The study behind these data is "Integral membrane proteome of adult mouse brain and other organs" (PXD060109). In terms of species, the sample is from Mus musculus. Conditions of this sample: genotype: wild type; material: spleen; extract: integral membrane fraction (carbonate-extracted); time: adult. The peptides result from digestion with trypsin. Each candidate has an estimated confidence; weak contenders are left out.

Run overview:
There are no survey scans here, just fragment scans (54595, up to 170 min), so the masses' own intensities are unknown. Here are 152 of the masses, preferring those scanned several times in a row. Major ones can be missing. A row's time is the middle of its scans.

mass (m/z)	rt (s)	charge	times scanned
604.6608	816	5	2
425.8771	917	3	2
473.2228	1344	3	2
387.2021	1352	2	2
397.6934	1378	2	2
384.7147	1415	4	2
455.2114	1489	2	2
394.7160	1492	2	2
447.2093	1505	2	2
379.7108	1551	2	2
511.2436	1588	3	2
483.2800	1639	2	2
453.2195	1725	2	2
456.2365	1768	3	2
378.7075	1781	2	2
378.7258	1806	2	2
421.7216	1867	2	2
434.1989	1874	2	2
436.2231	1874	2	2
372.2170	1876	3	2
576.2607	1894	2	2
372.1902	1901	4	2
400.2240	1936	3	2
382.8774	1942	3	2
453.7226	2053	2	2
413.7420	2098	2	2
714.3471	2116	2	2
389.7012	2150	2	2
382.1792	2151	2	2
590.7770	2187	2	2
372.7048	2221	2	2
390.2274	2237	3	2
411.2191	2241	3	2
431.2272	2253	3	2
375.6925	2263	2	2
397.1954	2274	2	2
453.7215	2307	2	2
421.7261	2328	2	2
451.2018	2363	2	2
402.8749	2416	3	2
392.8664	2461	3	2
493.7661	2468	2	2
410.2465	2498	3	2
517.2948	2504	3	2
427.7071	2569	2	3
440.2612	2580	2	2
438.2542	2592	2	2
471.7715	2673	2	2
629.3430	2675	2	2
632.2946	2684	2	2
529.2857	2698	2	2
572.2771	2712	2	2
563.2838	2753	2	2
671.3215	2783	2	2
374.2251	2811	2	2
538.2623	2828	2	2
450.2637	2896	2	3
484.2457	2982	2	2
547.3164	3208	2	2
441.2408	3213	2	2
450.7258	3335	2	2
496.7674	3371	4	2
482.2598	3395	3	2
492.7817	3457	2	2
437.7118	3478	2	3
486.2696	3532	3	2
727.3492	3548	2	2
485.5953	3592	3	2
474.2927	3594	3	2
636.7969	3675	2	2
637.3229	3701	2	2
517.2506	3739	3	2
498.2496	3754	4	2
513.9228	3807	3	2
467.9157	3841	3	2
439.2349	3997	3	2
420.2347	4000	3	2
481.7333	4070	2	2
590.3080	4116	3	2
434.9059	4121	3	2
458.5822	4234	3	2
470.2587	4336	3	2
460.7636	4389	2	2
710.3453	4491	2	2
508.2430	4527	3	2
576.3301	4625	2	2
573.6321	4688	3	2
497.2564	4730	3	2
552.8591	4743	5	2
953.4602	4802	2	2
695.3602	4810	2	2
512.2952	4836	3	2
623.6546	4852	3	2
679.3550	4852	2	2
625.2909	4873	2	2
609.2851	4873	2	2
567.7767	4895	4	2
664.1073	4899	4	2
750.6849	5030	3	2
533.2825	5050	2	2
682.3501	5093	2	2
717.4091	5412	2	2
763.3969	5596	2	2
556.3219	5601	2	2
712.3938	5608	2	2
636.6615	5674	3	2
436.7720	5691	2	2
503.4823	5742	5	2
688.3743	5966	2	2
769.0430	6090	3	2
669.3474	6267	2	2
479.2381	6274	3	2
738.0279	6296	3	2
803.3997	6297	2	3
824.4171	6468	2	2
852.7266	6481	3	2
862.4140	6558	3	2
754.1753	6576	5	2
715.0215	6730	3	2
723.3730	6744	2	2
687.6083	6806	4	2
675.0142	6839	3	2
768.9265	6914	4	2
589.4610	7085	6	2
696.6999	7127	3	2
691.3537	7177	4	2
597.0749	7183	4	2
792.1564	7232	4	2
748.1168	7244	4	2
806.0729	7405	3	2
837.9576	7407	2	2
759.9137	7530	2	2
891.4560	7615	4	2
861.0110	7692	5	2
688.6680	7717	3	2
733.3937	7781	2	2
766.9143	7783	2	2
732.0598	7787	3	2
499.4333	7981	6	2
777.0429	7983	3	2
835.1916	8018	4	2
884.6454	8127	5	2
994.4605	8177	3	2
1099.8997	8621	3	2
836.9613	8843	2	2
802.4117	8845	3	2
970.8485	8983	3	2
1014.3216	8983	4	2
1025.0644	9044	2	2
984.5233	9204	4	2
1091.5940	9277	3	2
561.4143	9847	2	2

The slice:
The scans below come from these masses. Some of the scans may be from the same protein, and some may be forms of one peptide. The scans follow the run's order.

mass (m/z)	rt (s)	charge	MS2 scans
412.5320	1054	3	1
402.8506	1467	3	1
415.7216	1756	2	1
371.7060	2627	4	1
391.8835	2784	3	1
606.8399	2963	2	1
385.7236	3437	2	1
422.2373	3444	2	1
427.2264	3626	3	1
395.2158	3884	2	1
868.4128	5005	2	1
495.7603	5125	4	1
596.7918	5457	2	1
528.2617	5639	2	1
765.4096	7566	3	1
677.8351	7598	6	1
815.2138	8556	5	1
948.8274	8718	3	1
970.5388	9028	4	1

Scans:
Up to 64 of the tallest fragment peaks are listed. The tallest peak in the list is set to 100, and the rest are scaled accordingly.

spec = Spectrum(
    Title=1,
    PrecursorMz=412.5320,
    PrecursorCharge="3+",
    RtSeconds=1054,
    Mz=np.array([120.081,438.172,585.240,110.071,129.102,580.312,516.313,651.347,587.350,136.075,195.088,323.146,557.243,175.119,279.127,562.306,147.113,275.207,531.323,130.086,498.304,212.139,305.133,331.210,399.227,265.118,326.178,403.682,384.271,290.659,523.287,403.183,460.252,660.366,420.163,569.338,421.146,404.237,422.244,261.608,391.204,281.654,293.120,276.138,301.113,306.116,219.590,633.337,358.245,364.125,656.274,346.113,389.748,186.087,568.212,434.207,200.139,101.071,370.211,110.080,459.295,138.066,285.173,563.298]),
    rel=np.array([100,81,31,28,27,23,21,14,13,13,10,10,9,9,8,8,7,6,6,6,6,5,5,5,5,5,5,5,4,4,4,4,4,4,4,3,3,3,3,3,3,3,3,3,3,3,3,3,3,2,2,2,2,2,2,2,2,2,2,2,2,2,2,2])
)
Matched peaks:
- imm F, 120.081
- b4, 438.172
- b5, 585.240
- imm H, 110.071
- y1-H2O, 129.102
- y5, 580.312
- y5-CH4SO, 516.313
- y6, 651.347
- y6-CH4SO, 587.350
- b2, 195.088
- b3, 323.146
- a5, 557.243
- y5-H2O, 562.306
- y1, 147.113
- y2, 275.207
- y1-NH3, 130.086
- b3-H2O, 305.133
- y6²⁺, 326.178
- y5²⁺, 290.659
- y4, 523.287
- b4-H2O, 420.163
- b4-NH3, 421.146
- y3, 422.244
- y5-H2O²⁺, 281.654
- b5²⁺, 293.120
- int(M[Oxidation]K), 276.138
- int(GQD), 301.113
- b3-NH3, 306.116
- b4²⁺, 219.590
- y6-H2O, 633.337
- y3-CH4SO, 358.245
- b6, 656.274
- int(GQ), 186.087
- b5-NH3, 568.212
- int(GTM[Oxidation]K), 434.207
- imm Q, 101.071
- y4-CH4SO, 459.295
Matches:
  HGQDFAGTM[Oxidation]KK, probability 99%

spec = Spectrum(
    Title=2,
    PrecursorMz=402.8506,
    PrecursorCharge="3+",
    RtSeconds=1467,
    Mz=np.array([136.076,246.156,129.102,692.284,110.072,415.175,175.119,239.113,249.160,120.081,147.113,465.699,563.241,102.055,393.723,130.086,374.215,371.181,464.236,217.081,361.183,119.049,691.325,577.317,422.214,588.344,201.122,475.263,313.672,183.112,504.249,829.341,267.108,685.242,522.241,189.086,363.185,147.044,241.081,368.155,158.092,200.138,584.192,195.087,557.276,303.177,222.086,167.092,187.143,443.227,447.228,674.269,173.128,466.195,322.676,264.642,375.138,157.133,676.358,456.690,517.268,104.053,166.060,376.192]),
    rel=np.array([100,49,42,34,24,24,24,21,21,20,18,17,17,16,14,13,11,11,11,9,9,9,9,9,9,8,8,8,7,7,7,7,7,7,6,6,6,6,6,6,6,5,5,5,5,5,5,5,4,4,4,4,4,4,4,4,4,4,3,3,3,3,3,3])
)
Matched peaks:
- imm Y, 136.076
- y2, 246.156
- y6, 692.284
- imm H, 110.072
- y7²⁺, 415.175
- y1, 175.119
- int(TH), 239.113
- a2, 249.160
- y8²⁺, 465.699
- y5, 563.241
- imm E, 102.055
- int(ES), 217.081
- y3, 361.183
- y7, 829.341
- int(HE), 267.108
- y9²⁺, 522.241
- int(ES-CO), 189.086
- int(THE), 368.155
- y1-NH3, 158.092
- y6-H2O, 674.269
- y8-H2O²⁺, 456.690
Matches:
  YITHESDDAR, probability 99%

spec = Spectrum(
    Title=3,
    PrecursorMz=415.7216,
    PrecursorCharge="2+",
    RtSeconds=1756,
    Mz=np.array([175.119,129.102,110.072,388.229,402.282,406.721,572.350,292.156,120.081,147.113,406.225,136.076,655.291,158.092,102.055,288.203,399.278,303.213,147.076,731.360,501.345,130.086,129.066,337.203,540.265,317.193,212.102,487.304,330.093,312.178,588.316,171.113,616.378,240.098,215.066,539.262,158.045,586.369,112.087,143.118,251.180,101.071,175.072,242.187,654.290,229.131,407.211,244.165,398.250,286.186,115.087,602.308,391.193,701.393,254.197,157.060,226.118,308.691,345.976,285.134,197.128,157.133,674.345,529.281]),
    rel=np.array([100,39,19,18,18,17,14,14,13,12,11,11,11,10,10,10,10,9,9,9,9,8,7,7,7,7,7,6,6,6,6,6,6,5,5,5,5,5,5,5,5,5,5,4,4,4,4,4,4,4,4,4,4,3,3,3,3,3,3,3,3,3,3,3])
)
Matched peaks:
- y1, 175.119
- y4, 388.229
- precursor-H2O²⁺, 406.721
- y1-NH3, 158.092
- a1, 102.055
- y3, 317.193
- imm R-NH3, 112.087
- y2-NH3, 229.131
- precursor-NH3²⁺, 407.211
- y7, 701.393
Matches:
  ELAEAAAR, probability 85%

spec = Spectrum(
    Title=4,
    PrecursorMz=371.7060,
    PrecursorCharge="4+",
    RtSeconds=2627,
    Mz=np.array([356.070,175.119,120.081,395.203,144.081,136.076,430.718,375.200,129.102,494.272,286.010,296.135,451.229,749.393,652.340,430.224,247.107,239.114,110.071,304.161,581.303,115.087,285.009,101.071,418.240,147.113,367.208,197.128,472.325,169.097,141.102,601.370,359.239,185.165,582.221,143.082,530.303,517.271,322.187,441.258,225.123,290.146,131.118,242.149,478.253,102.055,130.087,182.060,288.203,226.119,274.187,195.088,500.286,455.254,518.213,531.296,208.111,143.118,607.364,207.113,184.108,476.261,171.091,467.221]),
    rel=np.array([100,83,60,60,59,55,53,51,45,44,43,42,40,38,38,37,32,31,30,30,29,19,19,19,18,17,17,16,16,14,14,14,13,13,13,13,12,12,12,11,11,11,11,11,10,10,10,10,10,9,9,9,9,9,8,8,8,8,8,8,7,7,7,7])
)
Matched peaks:
- y1, 175.119
- b4, 395.203
- imm Y, 136.076
- y7-NH3²⁺, 430.718
- y6²⁺, 375.200
- b5, 494.272
- b3, 296.135
- y6, 749.393
- y5, 652.340
- y7-H2O²⁺, 430.224
- b2, 239.114
- imm H, 110.071
- y4, 581.303
- imm Q, 101.071
- y3, 418.240
- a4, 367.208
- int(PA), 169.097
- int(PA-CO), 141.102
- y2, 290.146
- int(IQ), 242.149
- int(QP), 226.119
- int(HG), 195.088
- b5-H2O, 476.261
Matches:
  THGVVIQPAYKDR, probability 99%

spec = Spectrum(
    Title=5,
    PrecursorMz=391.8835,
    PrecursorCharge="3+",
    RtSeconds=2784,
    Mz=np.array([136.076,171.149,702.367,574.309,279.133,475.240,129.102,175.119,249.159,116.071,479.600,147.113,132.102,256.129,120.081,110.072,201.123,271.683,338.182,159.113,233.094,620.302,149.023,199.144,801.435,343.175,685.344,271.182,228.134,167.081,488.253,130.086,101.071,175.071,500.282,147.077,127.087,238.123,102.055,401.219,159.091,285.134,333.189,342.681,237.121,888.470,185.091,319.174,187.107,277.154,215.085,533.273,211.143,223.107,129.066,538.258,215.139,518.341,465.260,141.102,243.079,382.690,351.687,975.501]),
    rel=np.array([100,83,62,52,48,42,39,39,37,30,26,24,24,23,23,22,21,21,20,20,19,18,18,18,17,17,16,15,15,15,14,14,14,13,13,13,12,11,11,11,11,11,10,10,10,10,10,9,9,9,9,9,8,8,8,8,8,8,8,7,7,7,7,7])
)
Matched peaks:
- imm Y, 136.076
- a2, 171.149
- y5, 702.367
- y4, 574.309
- y3, 475.240
- y1, 175.119
- imm H, 110.072
- y2, 338.182
- int(VS-CO), 159.113
- b2, 199.144
- y6, 801.435
- y5-NH3²⁺, 343.175
- y5-NH3, 685.344
- int(VQ), 228.134
- y8²⁺, 488.253
- imm Q, 101.071
- int(SS), 175.071
- int(SS-CO), 147.077
- y3²⁺, 238.123
- y6²⁺, 401.219
- y7, 888.470
- int(VS), 187.107
- y5²⁺, 351.687
- y8, 975.501
Matches:
  VVSSVQVHYR, probability 99%

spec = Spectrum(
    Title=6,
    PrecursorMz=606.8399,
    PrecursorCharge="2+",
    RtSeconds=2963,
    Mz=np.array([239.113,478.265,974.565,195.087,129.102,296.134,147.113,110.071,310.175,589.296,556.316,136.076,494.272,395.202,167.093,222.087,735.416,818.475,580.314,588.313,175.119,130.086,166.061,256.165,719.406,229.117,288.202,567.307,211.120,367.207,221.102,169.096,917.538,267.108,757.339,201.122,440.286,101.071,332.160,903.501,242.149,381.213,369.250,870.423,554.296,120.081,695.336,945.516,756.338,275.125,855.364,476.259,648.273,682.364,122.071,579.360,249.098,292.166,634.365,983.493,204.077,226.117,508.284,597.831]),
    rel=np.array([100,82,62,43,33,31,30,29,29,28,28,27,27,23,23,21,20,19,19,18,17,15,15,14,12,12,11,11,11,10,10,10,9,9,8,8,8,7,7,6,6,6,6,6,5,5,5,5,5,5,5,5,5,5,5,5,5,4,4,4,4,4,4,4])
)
Relative to scan 4, the neutral mass is about 271.13 Da lighter. The peaks in common include that scan's b2, b3, b4 and b5. Moved by the same mass: that scan's y3 to 147.113 (y1 here), y4 to 310.175 (y2 here), y5 to 381.213 (y3 here), y6 to 478.265 (y4 here).
Matched peaks:
- b2, 239.113
- y4, 478.265
- y9, 974.565
- int(HG), 195.087
- y1-H2O, 129.102
- b3, 296.134
- y1, 147.113
- imm H, 110.071
- y2, 310.175
- y5-NH3, 589.296
- y10²⁺, 556.316
- imm Y, 136.076
- b5, 494.272
- b4, 395.202
- int(HG-CO), 167.093
- b7, 735.416
- y7, 818.475
- y1-NH3, 130.086
- int(GVV), 256.165
- y6, 719.406
- a2, 211.120
- a4, 367.207
- b2-H2O, 221.102
- int(PA), 169.096
- y8, 917.538
- int(VVIQ), 440.286
- imm Q, 101.071
- int(PAY), 332.160
- b9, 903.501
- int(IQ), 242.149
- y3, 381.213
- int(GVVI), 369.250
- b5-H2O, 476.259
- y2-H2O, 292.166
- int(QP), 226.117
- precursor-H2O²⁺, 597.831
Matches:
  THGVVIQPAYK, probability 99%

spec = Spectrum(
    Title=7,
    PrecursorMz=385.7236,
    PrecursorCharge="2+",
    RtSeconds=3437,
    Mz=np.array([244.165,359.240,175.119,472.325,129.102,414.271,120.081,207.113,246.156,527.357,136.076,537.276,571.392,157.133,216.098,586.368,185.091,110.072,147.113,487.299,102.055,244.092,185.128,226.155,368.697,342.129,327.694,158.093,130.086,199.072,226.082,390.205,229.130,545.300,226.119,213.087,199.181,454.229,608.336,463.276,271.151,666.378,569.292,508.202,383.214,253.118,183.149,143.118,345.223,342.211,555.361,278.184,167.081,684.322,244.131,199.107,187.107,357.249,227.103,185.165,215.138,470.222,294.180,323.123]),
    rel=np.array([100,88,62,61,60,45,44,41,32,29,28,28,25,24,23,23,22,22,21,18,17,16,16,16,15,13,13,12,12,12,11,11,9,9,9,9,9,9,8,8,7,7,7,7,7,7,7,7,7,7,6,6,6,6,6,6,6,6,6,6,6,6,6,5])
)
Matched peaks:
- y2, 244.165
- y1-H2O, 129.102
- y4, 414.271
- y5, 527.357
- a2, 216.098
- y1, 147.113
- imm E, 102.055
- b2, 244.092
- y2-H2O, 226.155
- y1-NH3, 130.086
- b2-H2O, 226.082
- y3, 357.249
Matches:
  NELGLPK, probability 98%
Likely also present: DPEDKVILAR [z=3] - y1 175.119, b2 213.087, y2 246.156, b3 342.129, y3 359.240, y4 472.325, y5 571.392, b6 684.322

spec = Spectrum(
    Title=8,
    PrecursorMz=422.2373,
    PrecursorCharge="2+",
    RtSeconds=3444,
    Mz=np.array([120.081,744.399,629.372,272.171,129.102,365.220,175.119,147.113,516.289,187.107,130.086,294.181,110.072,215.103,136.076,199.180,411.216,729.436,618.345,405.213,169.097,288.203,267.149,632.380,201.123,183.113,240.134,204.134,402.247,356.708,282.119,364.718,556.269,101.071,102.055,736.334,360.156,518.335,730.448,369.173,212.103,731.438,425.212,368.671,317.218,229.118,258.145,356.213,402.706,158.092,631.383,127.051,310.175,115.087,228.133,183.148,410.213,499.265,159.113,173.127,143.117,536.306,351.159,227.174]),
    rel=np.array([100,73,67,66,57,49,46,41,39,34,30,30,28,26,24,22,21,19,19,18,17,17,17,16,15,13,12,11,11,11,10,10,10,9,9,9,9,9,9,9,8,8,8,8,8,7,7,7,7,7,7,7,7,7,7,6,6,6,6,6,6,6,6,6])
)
Matched peaks:
- y6, 744.399
- y5, 629.372
- y1, 175.119
- y4, 516.289
- a2, 187.107
- b2, 215.103
- y2, 288.203
- y3, 402.247
- b5, 556.269
- y1-NH3, 158.092
- b3-H2O, 310.175
- y4-NH3, 499.265
Matches:
  VDLNNIR, probability 99%

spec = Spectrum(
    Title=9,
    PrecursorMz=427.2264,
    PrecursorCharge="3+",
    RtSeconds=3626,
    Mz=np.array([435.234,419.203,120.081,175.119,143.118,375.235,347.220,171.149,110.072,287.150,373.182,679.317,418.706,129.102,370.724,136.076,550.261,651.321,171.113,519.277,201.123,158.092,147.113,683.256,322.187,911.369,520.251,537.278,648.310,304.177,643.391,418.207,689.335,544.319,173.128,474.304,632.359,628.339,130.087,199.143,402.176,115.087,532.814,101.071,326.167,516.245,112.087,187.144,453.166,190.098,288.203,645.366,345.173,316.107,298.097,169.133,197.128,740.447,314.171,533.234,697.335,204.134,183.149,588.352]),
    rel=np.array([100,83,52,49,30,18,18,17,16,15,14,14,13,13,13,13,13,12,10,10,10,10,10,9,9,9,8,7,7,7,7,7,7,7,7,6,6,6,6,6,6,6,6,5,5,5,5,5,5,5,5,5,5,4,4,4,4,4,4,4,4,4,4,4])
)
Matched peaks:
- imm F, 120.081
- b3, 373.182
- y1-H2O, 129.102
- y5, 519.277
- y1, 147.113
- b4, 520.251
- b5, 648.310
- y6, 632.359
- y1-NH3, 130.087
- imm Q, 101.071
- imm R-NH3, 112.087
Matches:
  RSEFQLGESVK, probability 90%

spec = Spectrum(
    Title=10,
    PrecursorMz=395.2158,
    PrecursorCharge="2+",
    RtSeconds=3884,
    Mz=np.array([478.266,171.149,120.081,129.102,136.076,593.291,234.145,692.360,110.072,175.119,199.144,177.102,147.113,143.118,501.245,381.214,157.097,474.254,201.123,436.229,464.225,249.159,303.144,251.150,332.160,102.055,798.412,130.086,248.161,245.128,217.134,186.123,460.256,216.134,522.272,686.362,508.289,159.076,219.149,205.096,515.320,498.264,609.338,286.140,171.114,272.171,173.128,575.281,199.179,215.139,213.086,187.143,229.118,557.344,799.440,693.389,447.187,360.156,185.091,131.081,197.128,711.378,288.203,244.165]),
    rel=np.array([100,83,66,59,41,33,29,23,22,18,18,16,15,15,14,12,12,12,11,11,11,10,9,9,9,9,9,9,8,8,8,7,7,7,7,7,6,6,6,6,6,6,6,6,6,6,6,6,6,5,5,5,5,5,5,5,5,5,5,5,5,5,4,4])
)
Matched peaks: -
Matches: no confident match

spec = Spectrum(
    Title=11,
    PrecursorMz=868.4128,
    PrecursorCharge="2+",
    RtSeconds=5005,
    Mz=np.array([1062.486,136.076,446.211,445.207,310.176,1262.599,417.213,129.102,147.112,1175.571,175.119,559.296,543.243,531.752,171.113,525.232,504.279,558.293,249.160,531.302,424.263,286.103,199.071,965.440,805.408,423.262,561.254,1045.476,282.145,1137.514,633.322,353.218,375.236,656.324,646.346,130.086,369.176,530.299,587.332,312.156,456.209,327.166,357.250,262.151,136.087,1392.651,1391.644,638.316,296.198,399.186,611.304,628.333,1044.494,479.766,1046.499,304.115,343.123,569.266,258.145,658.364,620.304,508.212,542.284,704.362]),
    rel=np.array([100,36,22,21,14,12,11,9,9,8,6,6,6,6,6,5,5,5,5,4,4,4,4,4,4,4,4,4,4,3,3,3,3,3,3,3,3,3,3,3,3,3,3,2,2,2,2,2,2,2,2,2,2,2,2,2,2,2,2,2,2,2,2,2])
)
Matched peaks:
- y9, 1062.486
- y11, 1262.599
- y10, 1175.571
- y1, 175.119
- b6-H2O, 543.243
- y9²⁺, 531.752
- b2, 171.113
- y4, 504.279
- int(SSE-H2O), 286.103
- y8, 965.440
- y7, 805.408
- b6, 561.254
- y9-NH3, 1045.476
- y5, 633.322
- y3, 375.236
- b7-H2O, 656.324
- b5-H2O, 456.209
- b4-H2O, 327.166
- y2, 262.151
- y12 iso1, 1392.651
- y12, 1391.644
- y9-H2O, 1044.494
- int(SSE), 304.115
- b3, 258.145
- y6, 704.362
Matches:
  LGSSESLPC[Carbamidomethyl]TAEELSR, probability 99%

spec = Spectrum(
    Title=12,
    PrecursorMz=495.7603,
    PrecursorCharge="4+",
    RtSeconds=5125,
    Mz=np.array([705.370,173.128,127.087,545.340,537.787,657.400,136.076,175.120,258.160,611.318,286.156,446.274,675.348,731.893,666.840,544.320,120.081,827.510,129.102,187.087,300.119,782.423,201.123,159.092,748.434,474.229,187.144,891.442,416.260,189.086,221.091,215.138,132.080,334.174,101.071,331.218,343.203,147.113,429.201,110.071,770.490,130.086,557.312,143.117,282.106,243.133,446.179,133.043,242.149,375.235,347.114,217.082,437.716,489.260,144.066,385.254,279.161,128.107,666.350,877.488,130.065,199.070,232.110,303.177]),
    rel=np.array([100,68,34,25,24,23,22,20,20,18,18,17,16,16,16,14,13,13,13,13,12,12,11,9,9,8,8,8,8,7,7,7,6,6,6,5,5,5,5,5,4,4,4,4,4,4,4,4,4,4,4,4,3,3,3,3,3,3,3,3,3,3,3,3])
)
Matched peaks:
- a2, 173.128
- y8²⁺, 537.787
- imm Y, 136.076
- y1, 175.120
- y9²⁺, 611.318
- y10²⁺, 675.348
- y11²⁺, 731.893
- y10-NH3²⁺, 666.840
- imm F, 120.081
- y12²⁺, 782.423
- b2, 201.123
- imm Q, 101.071
- y2, 331.218
- y4, 557.312
- y7²⁺, 489.260
- y4²⁺, 279.161
- y10-H2O²⁺, 666.350
Matches:
  SLDTTLQFPYKEPERR, probability 99%

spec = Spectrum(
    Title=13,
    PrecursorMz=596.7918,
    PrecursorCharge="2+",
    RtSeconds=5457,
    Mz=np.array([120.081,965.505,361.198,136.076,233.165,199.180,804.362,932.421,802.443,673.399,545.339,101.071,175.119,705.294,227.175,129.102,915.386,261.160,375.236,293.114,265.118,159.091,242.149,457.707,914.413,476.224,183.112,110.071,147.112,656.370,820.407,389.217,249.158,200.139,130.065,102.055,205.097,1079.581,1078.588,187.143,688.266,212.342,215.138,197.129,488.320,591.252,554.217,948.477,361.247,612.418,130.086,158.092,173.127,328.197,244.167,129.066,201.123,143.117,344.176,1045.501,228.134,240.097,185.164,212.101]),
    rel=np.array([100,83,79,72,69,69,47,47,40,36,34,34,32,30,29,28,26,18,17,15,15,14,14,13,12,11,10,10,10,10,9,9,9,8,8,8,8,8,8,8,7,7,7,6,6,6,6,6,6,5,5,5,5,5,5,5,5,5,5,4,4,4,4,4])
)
Matched peaks:
- imm F, 120.081
- y2, 361.198
- a2, 233.165
- y6, 804.362
- y7, 932.421
- imm Q, 101.071
- y1, 175.119
- y5, 705.294
- y7-NH3, 915.386
- b2, 261.160
- imm W, 159.091
- int(LQ), 242.149
- y7-H2O²⁺, 457.707
- y7-H2O, 914.413
- y3, 476.224
- b3, 389.217
- int(QV-CO), 200.139
- y5-NH3, 688.266
- y4, 591.252
- y1-NH3, 158.092
- y8, 1045.501
- int(QV), 228.134
Matches:
  FLQVNDDWR, probability 99%
Likely also present: LLYEQGISLR [z=2] - b2 227.175, y3 375.236, y4 488.320, y5 545.339, y6 673.399, y7 802.443, y8 965.505, y9 1078.588

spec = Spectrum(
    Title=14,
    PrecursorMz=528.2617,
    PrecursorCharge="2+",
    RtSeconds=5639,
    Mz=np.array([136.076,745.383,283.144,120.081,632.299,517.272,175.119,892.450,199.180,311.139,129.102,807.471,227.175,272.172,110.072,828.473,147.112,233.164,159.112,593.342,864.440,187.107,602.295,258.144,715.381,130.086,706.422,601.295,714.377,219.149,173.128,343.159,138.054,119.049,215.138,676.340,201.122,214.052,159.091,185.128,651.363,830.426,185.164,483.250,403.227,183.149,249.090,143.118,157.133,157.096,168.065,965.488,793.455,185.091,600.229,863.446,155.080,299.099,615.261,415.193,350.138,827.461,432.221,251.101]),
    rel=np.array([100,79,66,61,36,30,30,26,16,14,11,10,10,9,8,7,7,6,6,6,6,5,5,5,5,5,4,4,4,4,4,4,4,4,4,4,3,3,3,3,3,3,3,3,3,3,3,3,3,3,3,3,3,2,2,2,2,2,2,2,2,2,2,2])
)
Matched peaks:
- imm Y, 136.076
- y6, 745.383
- a2, 283.144
- imm F, 120.081
- y5, 632.299
- y4, 517.272
- y1, 175.119
- y7, 892.450
- b2, 311.139
- int(LDN), 343.159
- y3, 403.227
Matches:
  YFLDNLDR, probability 99%

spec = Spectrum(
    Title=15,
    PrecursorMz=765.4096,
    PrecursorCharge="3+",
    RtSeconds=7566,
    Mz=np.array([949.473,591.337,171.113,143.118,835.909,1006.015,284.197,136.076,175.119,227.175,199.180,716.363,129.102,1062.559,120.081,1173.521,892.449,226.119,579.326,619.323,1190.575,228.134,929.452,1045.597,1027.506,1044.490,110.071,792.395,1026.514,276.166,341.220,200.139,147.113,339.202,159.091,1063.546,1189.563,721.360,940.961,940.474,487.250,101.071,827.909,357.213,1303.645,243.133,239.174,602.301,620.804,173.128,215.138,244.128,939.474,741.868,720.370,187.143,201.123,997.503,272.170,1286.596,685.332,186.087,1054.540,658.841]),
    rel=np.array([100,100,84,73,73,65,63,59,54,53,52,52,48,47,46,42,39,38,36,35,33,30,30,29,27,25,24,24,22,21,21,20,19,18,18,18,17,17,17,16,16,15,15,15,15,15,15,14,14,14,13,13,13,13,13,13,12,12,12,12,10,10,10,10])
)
Matched peaks:
- y16²⁺, 949.473
- y4, 591.337
- b2, 171.113
- a2, 143.118
- y14²⁺, 835.909
- y17²⁺, 1006.015
- b3, 284.197
- imm Y, 136.076
- y1, 175.119
- int(LL), 227.175
- int(LL-CO), 199.180
- y18²⁺, 1062.559
- y15²⁺, 892.449
- int(LN), 228.134
- y13²⁺, 792.395
- int(LLN), 341.220
- int(LN-CO), 200.139
- y16-NH3²⁺, 940.961
- y16-H2O²⁺, 940.474
- int(IE), 243.133
- y10²⁺, 620.804
- int(LS-CO), 173.128
- int(TI), 215.138
- y12²⁺, 741.868
- int(TI-CO), 187.143
- int(LS), 201.123
- y17-NH3²⁺, 997.503
- y11²⁺, 685.332
Matches:
  AVLLNLSTIELYGSNDPYRR, probability 99%

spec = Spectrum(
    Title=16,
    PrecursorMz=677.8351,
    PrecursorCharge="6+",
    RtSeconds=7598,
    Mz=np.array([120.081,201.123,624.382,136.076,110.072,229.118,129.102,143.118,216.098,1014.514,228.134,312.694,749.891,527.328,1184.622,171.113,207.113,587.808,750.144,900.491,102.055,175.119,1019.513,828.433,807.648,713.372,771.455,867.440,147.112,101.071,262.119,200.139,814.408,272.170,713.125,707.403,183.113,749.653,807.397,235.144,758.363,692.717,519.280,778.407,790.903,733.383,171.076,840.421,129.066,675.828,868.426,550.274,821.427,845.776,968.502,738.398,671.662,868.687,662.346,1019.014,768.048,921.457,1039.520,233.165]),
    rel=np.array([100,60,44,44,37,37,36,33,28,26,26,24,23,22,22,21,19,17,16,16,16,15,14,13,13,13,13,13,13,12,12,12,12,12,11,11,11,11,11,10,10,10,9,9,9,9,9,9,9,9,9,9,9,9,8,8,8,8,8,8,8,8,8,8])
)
Matched peaks:
- imm F, 120.081
- a2, 201.123
- y6, 624.382
- imm Y, 136.076
- imm H, 110.072
- b2, 229.118
- int(NL), 228.134
- y6²⁺, 312.694
- y5, 527.328
- y10²⁺, 587.808
- y8, 900.491
- imm E, 102.055
- y1, 175.119
- y17²⁺ iso1, 1019.513
- y7, 771.455
- imm Q, 101.071
- int(FN), 262.119
- int(NL-CO), 200.139
- y2, 272.170
- y9²⁺, 519.280
- y13²⁺, 790.903
- y17²⁺, 1019.014
- y19³⁺, 768.048
Matches:
  VEESFNLQATHDLLYHQLDIDKYDHHEFPGVVPR, probability 90%

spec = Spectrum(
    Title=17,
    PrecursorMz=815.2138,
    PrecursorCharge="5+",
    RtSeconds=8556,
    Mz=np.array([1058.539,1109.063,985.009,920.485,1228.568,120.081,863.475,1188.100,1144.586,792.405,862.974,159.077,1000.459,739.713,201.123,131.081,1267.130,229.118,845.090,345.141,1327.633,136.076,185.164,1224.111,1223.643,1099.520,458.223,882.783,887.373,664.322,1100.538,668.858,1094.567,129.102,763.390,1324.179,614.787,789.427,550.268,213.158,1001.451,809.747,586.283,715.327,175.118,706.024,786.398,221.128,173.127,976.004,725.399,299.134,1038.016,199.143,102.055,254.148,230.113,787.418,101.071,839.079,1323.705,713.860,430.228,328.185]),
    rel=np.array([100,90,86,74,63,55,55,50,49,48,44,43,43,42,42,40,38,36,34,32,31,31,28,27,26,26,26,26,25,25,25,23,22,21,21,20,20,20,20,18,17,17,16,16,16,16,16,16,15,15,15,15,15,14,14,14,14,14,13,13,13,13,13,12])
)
Matched peaks:
- y17²⁺, 1058.539
- y18²⁺, 1109.063
- y16²⁺, 985.009
- y15²⁺, 920.485
- b12, 1228.568
- imm F, 120.081
- y14²⁺ iso1, 863.475
- y20²⁺, 1188.100
- y19²⁺, 1144.586
- y20³⁺, 792.405
- y14²⁺, 862.974
- b2, 159.077
- b10, 1000.459
- y18³⁺, 739.713
- int(LS), 201.123
- a2, 131.081
- y22²⁺, 1267.130
- int(DI), 229.118
- y22³⁺, 845.090
- b4, 345.141
- b13, 1327.633
- imm Y, 136.076
- int(LV-CO), 185.164
- b11, 1099.520
- b5, 458.223
- y23³⁺, 882.783
- b9, 887.373
- y18-NH3²⁺, 1100.538
- y11²⁺, 668.858
- y19³⁺, 763.390
- y13²⁺, 789.427
- int(LV), 213.158
- b6, 586.283
- b7, 715.327
- y1, 175.118
- y17³⁺, 706.024
- int(LS-CO), 173.127
- y16-H2O²⁺, 976.004
- y12²⁺, 725.399
- int(VV), 199.143
- imm E, 102.055
- b3, 230.113
- imm Q, 101.071
- a5, 430.228
- int(DLV), 328.185
Matches:
  SAADIQEGDLVEVVLSASATFEDFQIRPHALTVHSYR, probability 99%

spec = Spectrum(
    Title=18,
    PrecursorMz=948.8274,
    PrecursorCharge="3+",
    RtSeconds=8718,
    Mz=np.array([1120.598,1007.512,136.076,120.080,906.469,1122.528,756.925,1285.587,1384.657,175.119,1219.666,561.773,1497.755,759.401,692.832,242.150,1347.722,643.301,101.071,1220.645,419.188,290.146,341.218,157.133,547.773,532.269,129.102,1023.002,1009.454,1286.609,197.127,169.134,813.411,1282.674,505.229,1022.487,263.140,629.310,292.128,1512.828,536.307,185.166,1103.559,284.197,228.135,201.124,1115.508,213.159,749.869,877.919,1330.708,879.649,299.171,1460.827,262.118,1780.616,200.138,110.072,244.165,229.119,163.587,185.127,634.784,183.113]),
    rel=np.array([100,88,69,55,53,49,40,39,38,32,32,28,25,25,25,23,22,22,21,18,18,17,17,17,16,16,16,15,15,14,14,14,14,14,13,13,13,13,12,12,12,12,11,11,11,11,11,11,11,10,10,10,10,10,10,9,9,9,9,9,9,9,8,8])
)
Matched peaks:
- y9, 1120.598
- y8, 1007.512
- imm Y, 136.076
- imm F, 120.080
- y7, 906.469
- b10, 1122.528
- b11, 1285.587
- b12, 1384.657
- y1, 175.119
- y10, 1219.666
- b10²⁺, 561.773
- b13, 1497.755
- y6, 759.401
- b12²⁺, 692.832
- int(QL), 242.150
- y11, 1347.722
- b11²⁺, 643.301
- imm Q, 101.071
- y3, 419.188
- y2, 290.146
- int(VLQ), 341.218
- a2, 157.133
- y4, 532.269
- b9, 1009.454
- b14²⁺, 813.411
- b9²⁺, 505.229
- int(YV), 263.140
- int(VL-CO), 185.166
- y9-NH3, 1103.559
- int(IN), 228.135
- int(VL), 213.159
- y11-NH3, 1330.708
- b3, 299.171
- y12, 1460.827
- int(FN), 262.118
- int(IN-CO), 200.138
- imm H, 110.072
- b2, 185.127
- b11-NH3²⁺, 634.784
Matches:
  AINNEMAHQLYVLQVLTFNLLEDR, probability 99%

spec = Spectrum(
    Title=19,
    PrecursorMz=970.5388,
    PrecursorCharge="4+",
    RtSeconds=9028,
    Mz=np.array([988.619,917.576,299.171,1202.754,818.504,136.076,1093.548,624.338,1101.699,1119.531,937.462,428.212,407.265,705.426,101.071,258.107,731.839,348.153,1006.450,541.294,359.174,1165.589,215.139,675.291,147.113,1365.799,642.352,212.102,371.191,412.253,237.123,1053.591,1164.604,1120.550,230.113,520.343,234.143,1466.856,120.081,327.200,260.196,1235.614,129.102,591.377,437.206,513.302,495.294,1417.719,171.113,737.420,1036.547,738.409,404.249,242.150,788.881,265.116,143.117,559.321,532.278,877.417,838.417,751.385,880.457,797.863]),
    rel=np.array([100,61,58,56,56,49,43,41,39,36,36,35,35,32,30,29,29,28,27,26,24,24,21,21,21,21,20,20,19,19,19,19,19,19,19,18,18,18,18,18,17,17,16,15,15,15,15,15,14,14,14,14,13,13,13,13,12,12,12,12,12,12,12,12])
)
Matched peaks:
- y9, 988.619
- y8, 917.576
- b3, 299.171
- y11, 1202.754
- y7, 818.504
- imm Y, 136.076
- b6-H2O, 624.338
- y10, 1101.699
- b4, 428.212
- y3, 407.265
- y6, 705.426
- imm Q, 101.071
- int(QE), 258.107
- b5, 541.294
- int(IT), 215.139
- y1, 147.113
- y12, 1365.799
- b6, 642.352
- int(QT-H2O), 212.102
- int(QEI), 371.191
- int(IGQL), 412.253
- int(TY-CO), 237.123
- b10, 1053.591
- int(QT), 230.113
- y4, 520.343
- y13, 1466.856
- imm F, 120.081
- int(VIN), 327.200
- y2, 260.196
- y1-H2O, 129.102
- y5, 591.377
- a5, 513.302
- b2, 171.113
- b7-H2O, 737.420
- b10-NH3, 1036.547
- b7-NH3, 738.409
- int(QL), 242.150
- int(TY), 265.116
- a2, 143.117
Matches:
  VAQEITIGQLIPHLQGTDQEIQTYTIAVINALFLK, probability 99%

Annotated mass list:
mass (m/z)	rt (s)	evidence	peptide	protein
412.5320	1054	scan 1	HGQDFAGTM[Oxidation]KK	Vav1
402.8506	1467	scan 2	YITHESDDAR	Prkd2 (or a close relative)
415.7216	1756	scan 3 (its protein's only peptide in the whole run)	ELAEAAAR	Kcnj9 (rests on one peptide)
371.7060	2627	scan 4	THGVVIQPAYKDR	Cd200
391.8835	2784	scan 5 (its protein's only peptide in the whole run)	VVSSVQVHYR	Cd3d (rests on one peptide)
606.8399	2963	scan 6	THGVVIQPAYK	Cd200
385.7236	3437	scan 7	NELGLPK	Vav1 (or a close relative)
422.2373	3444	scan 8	VDLNNIR	Rspry1
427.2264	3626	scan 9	RSEFQLGESVK	Gna12
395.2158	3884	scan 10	unknown	-
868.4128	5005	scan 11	LGSSESLPC[Carbamidomethyl]TAEELSR	Prkd2
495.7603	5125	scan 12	SLDTTLQFPYKEPERR	Vav1
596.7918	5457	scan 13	FLQVNDDWR	Alg12
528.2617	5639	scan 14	YFLDNLDR	Gna12
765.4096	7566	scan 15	AVLLNLSTIELYGSNDPYRR	Stxbp5
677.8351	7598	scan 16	VEESFNLQATHDLLYHQLDIDKYDHHEFPGVVPR	Alg12
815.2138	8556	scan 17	SAADIQEGDLVEVVLSASATFEDFQIRPHALTVHSYR	Prkd2
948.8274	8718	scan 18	AINNEMAHQLYVLQVLTFNLLEDR	Elmo1
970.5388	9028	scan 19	VAQEITIGQLIPHLQGTDQEIQTYTIAVINALFLK	Elmo1

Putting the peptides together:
- Scans 1, 7 and 12: 3 peptides of Proto-oncogene vav (Vav1, P27870). These scans cover residues 567-577, 590-596 and 756-771 of its 845 residues. 1 of the peptides could also come from a close relative.
- Scans 2, 11 and 17: 3 peptides of Serine/threonine-protein kinase D2 (Prkd2, Q8BZ03). These scans cover residues 111-147, 209-224 and 828-837 of its 875 residues. 1 of the peptides could also come from a close relative.
- Scans 4 and 6: 2 peptides of OX-2 membrane glycoprotein (Cd200, O54901). These scans cover residues 81-93 of its 278 residues.
- Scans 9 and 14: 2 peptides of Guanine nucleotide-binding protein subunit alpha-12 (Gna12, P27600). These scans cover residues 168-186 of its 379 residues.
- Scans 13 and 16: 2 peptides of Dol-P-Man:Man(7)GlcNAc(2)-PP-Dol alpha-1,6-mannosyltransferase (Alg12, Q8VDB2). These scans cover residues 34-67 and 404-412 of its 486 residues.
- Scans 18 and 19: 2 peptides of Engulfment and cell motility protein 1 (Elmo1, Q8BPU7). These scans cover residues 219-253 and 285-308 of its 727 residues.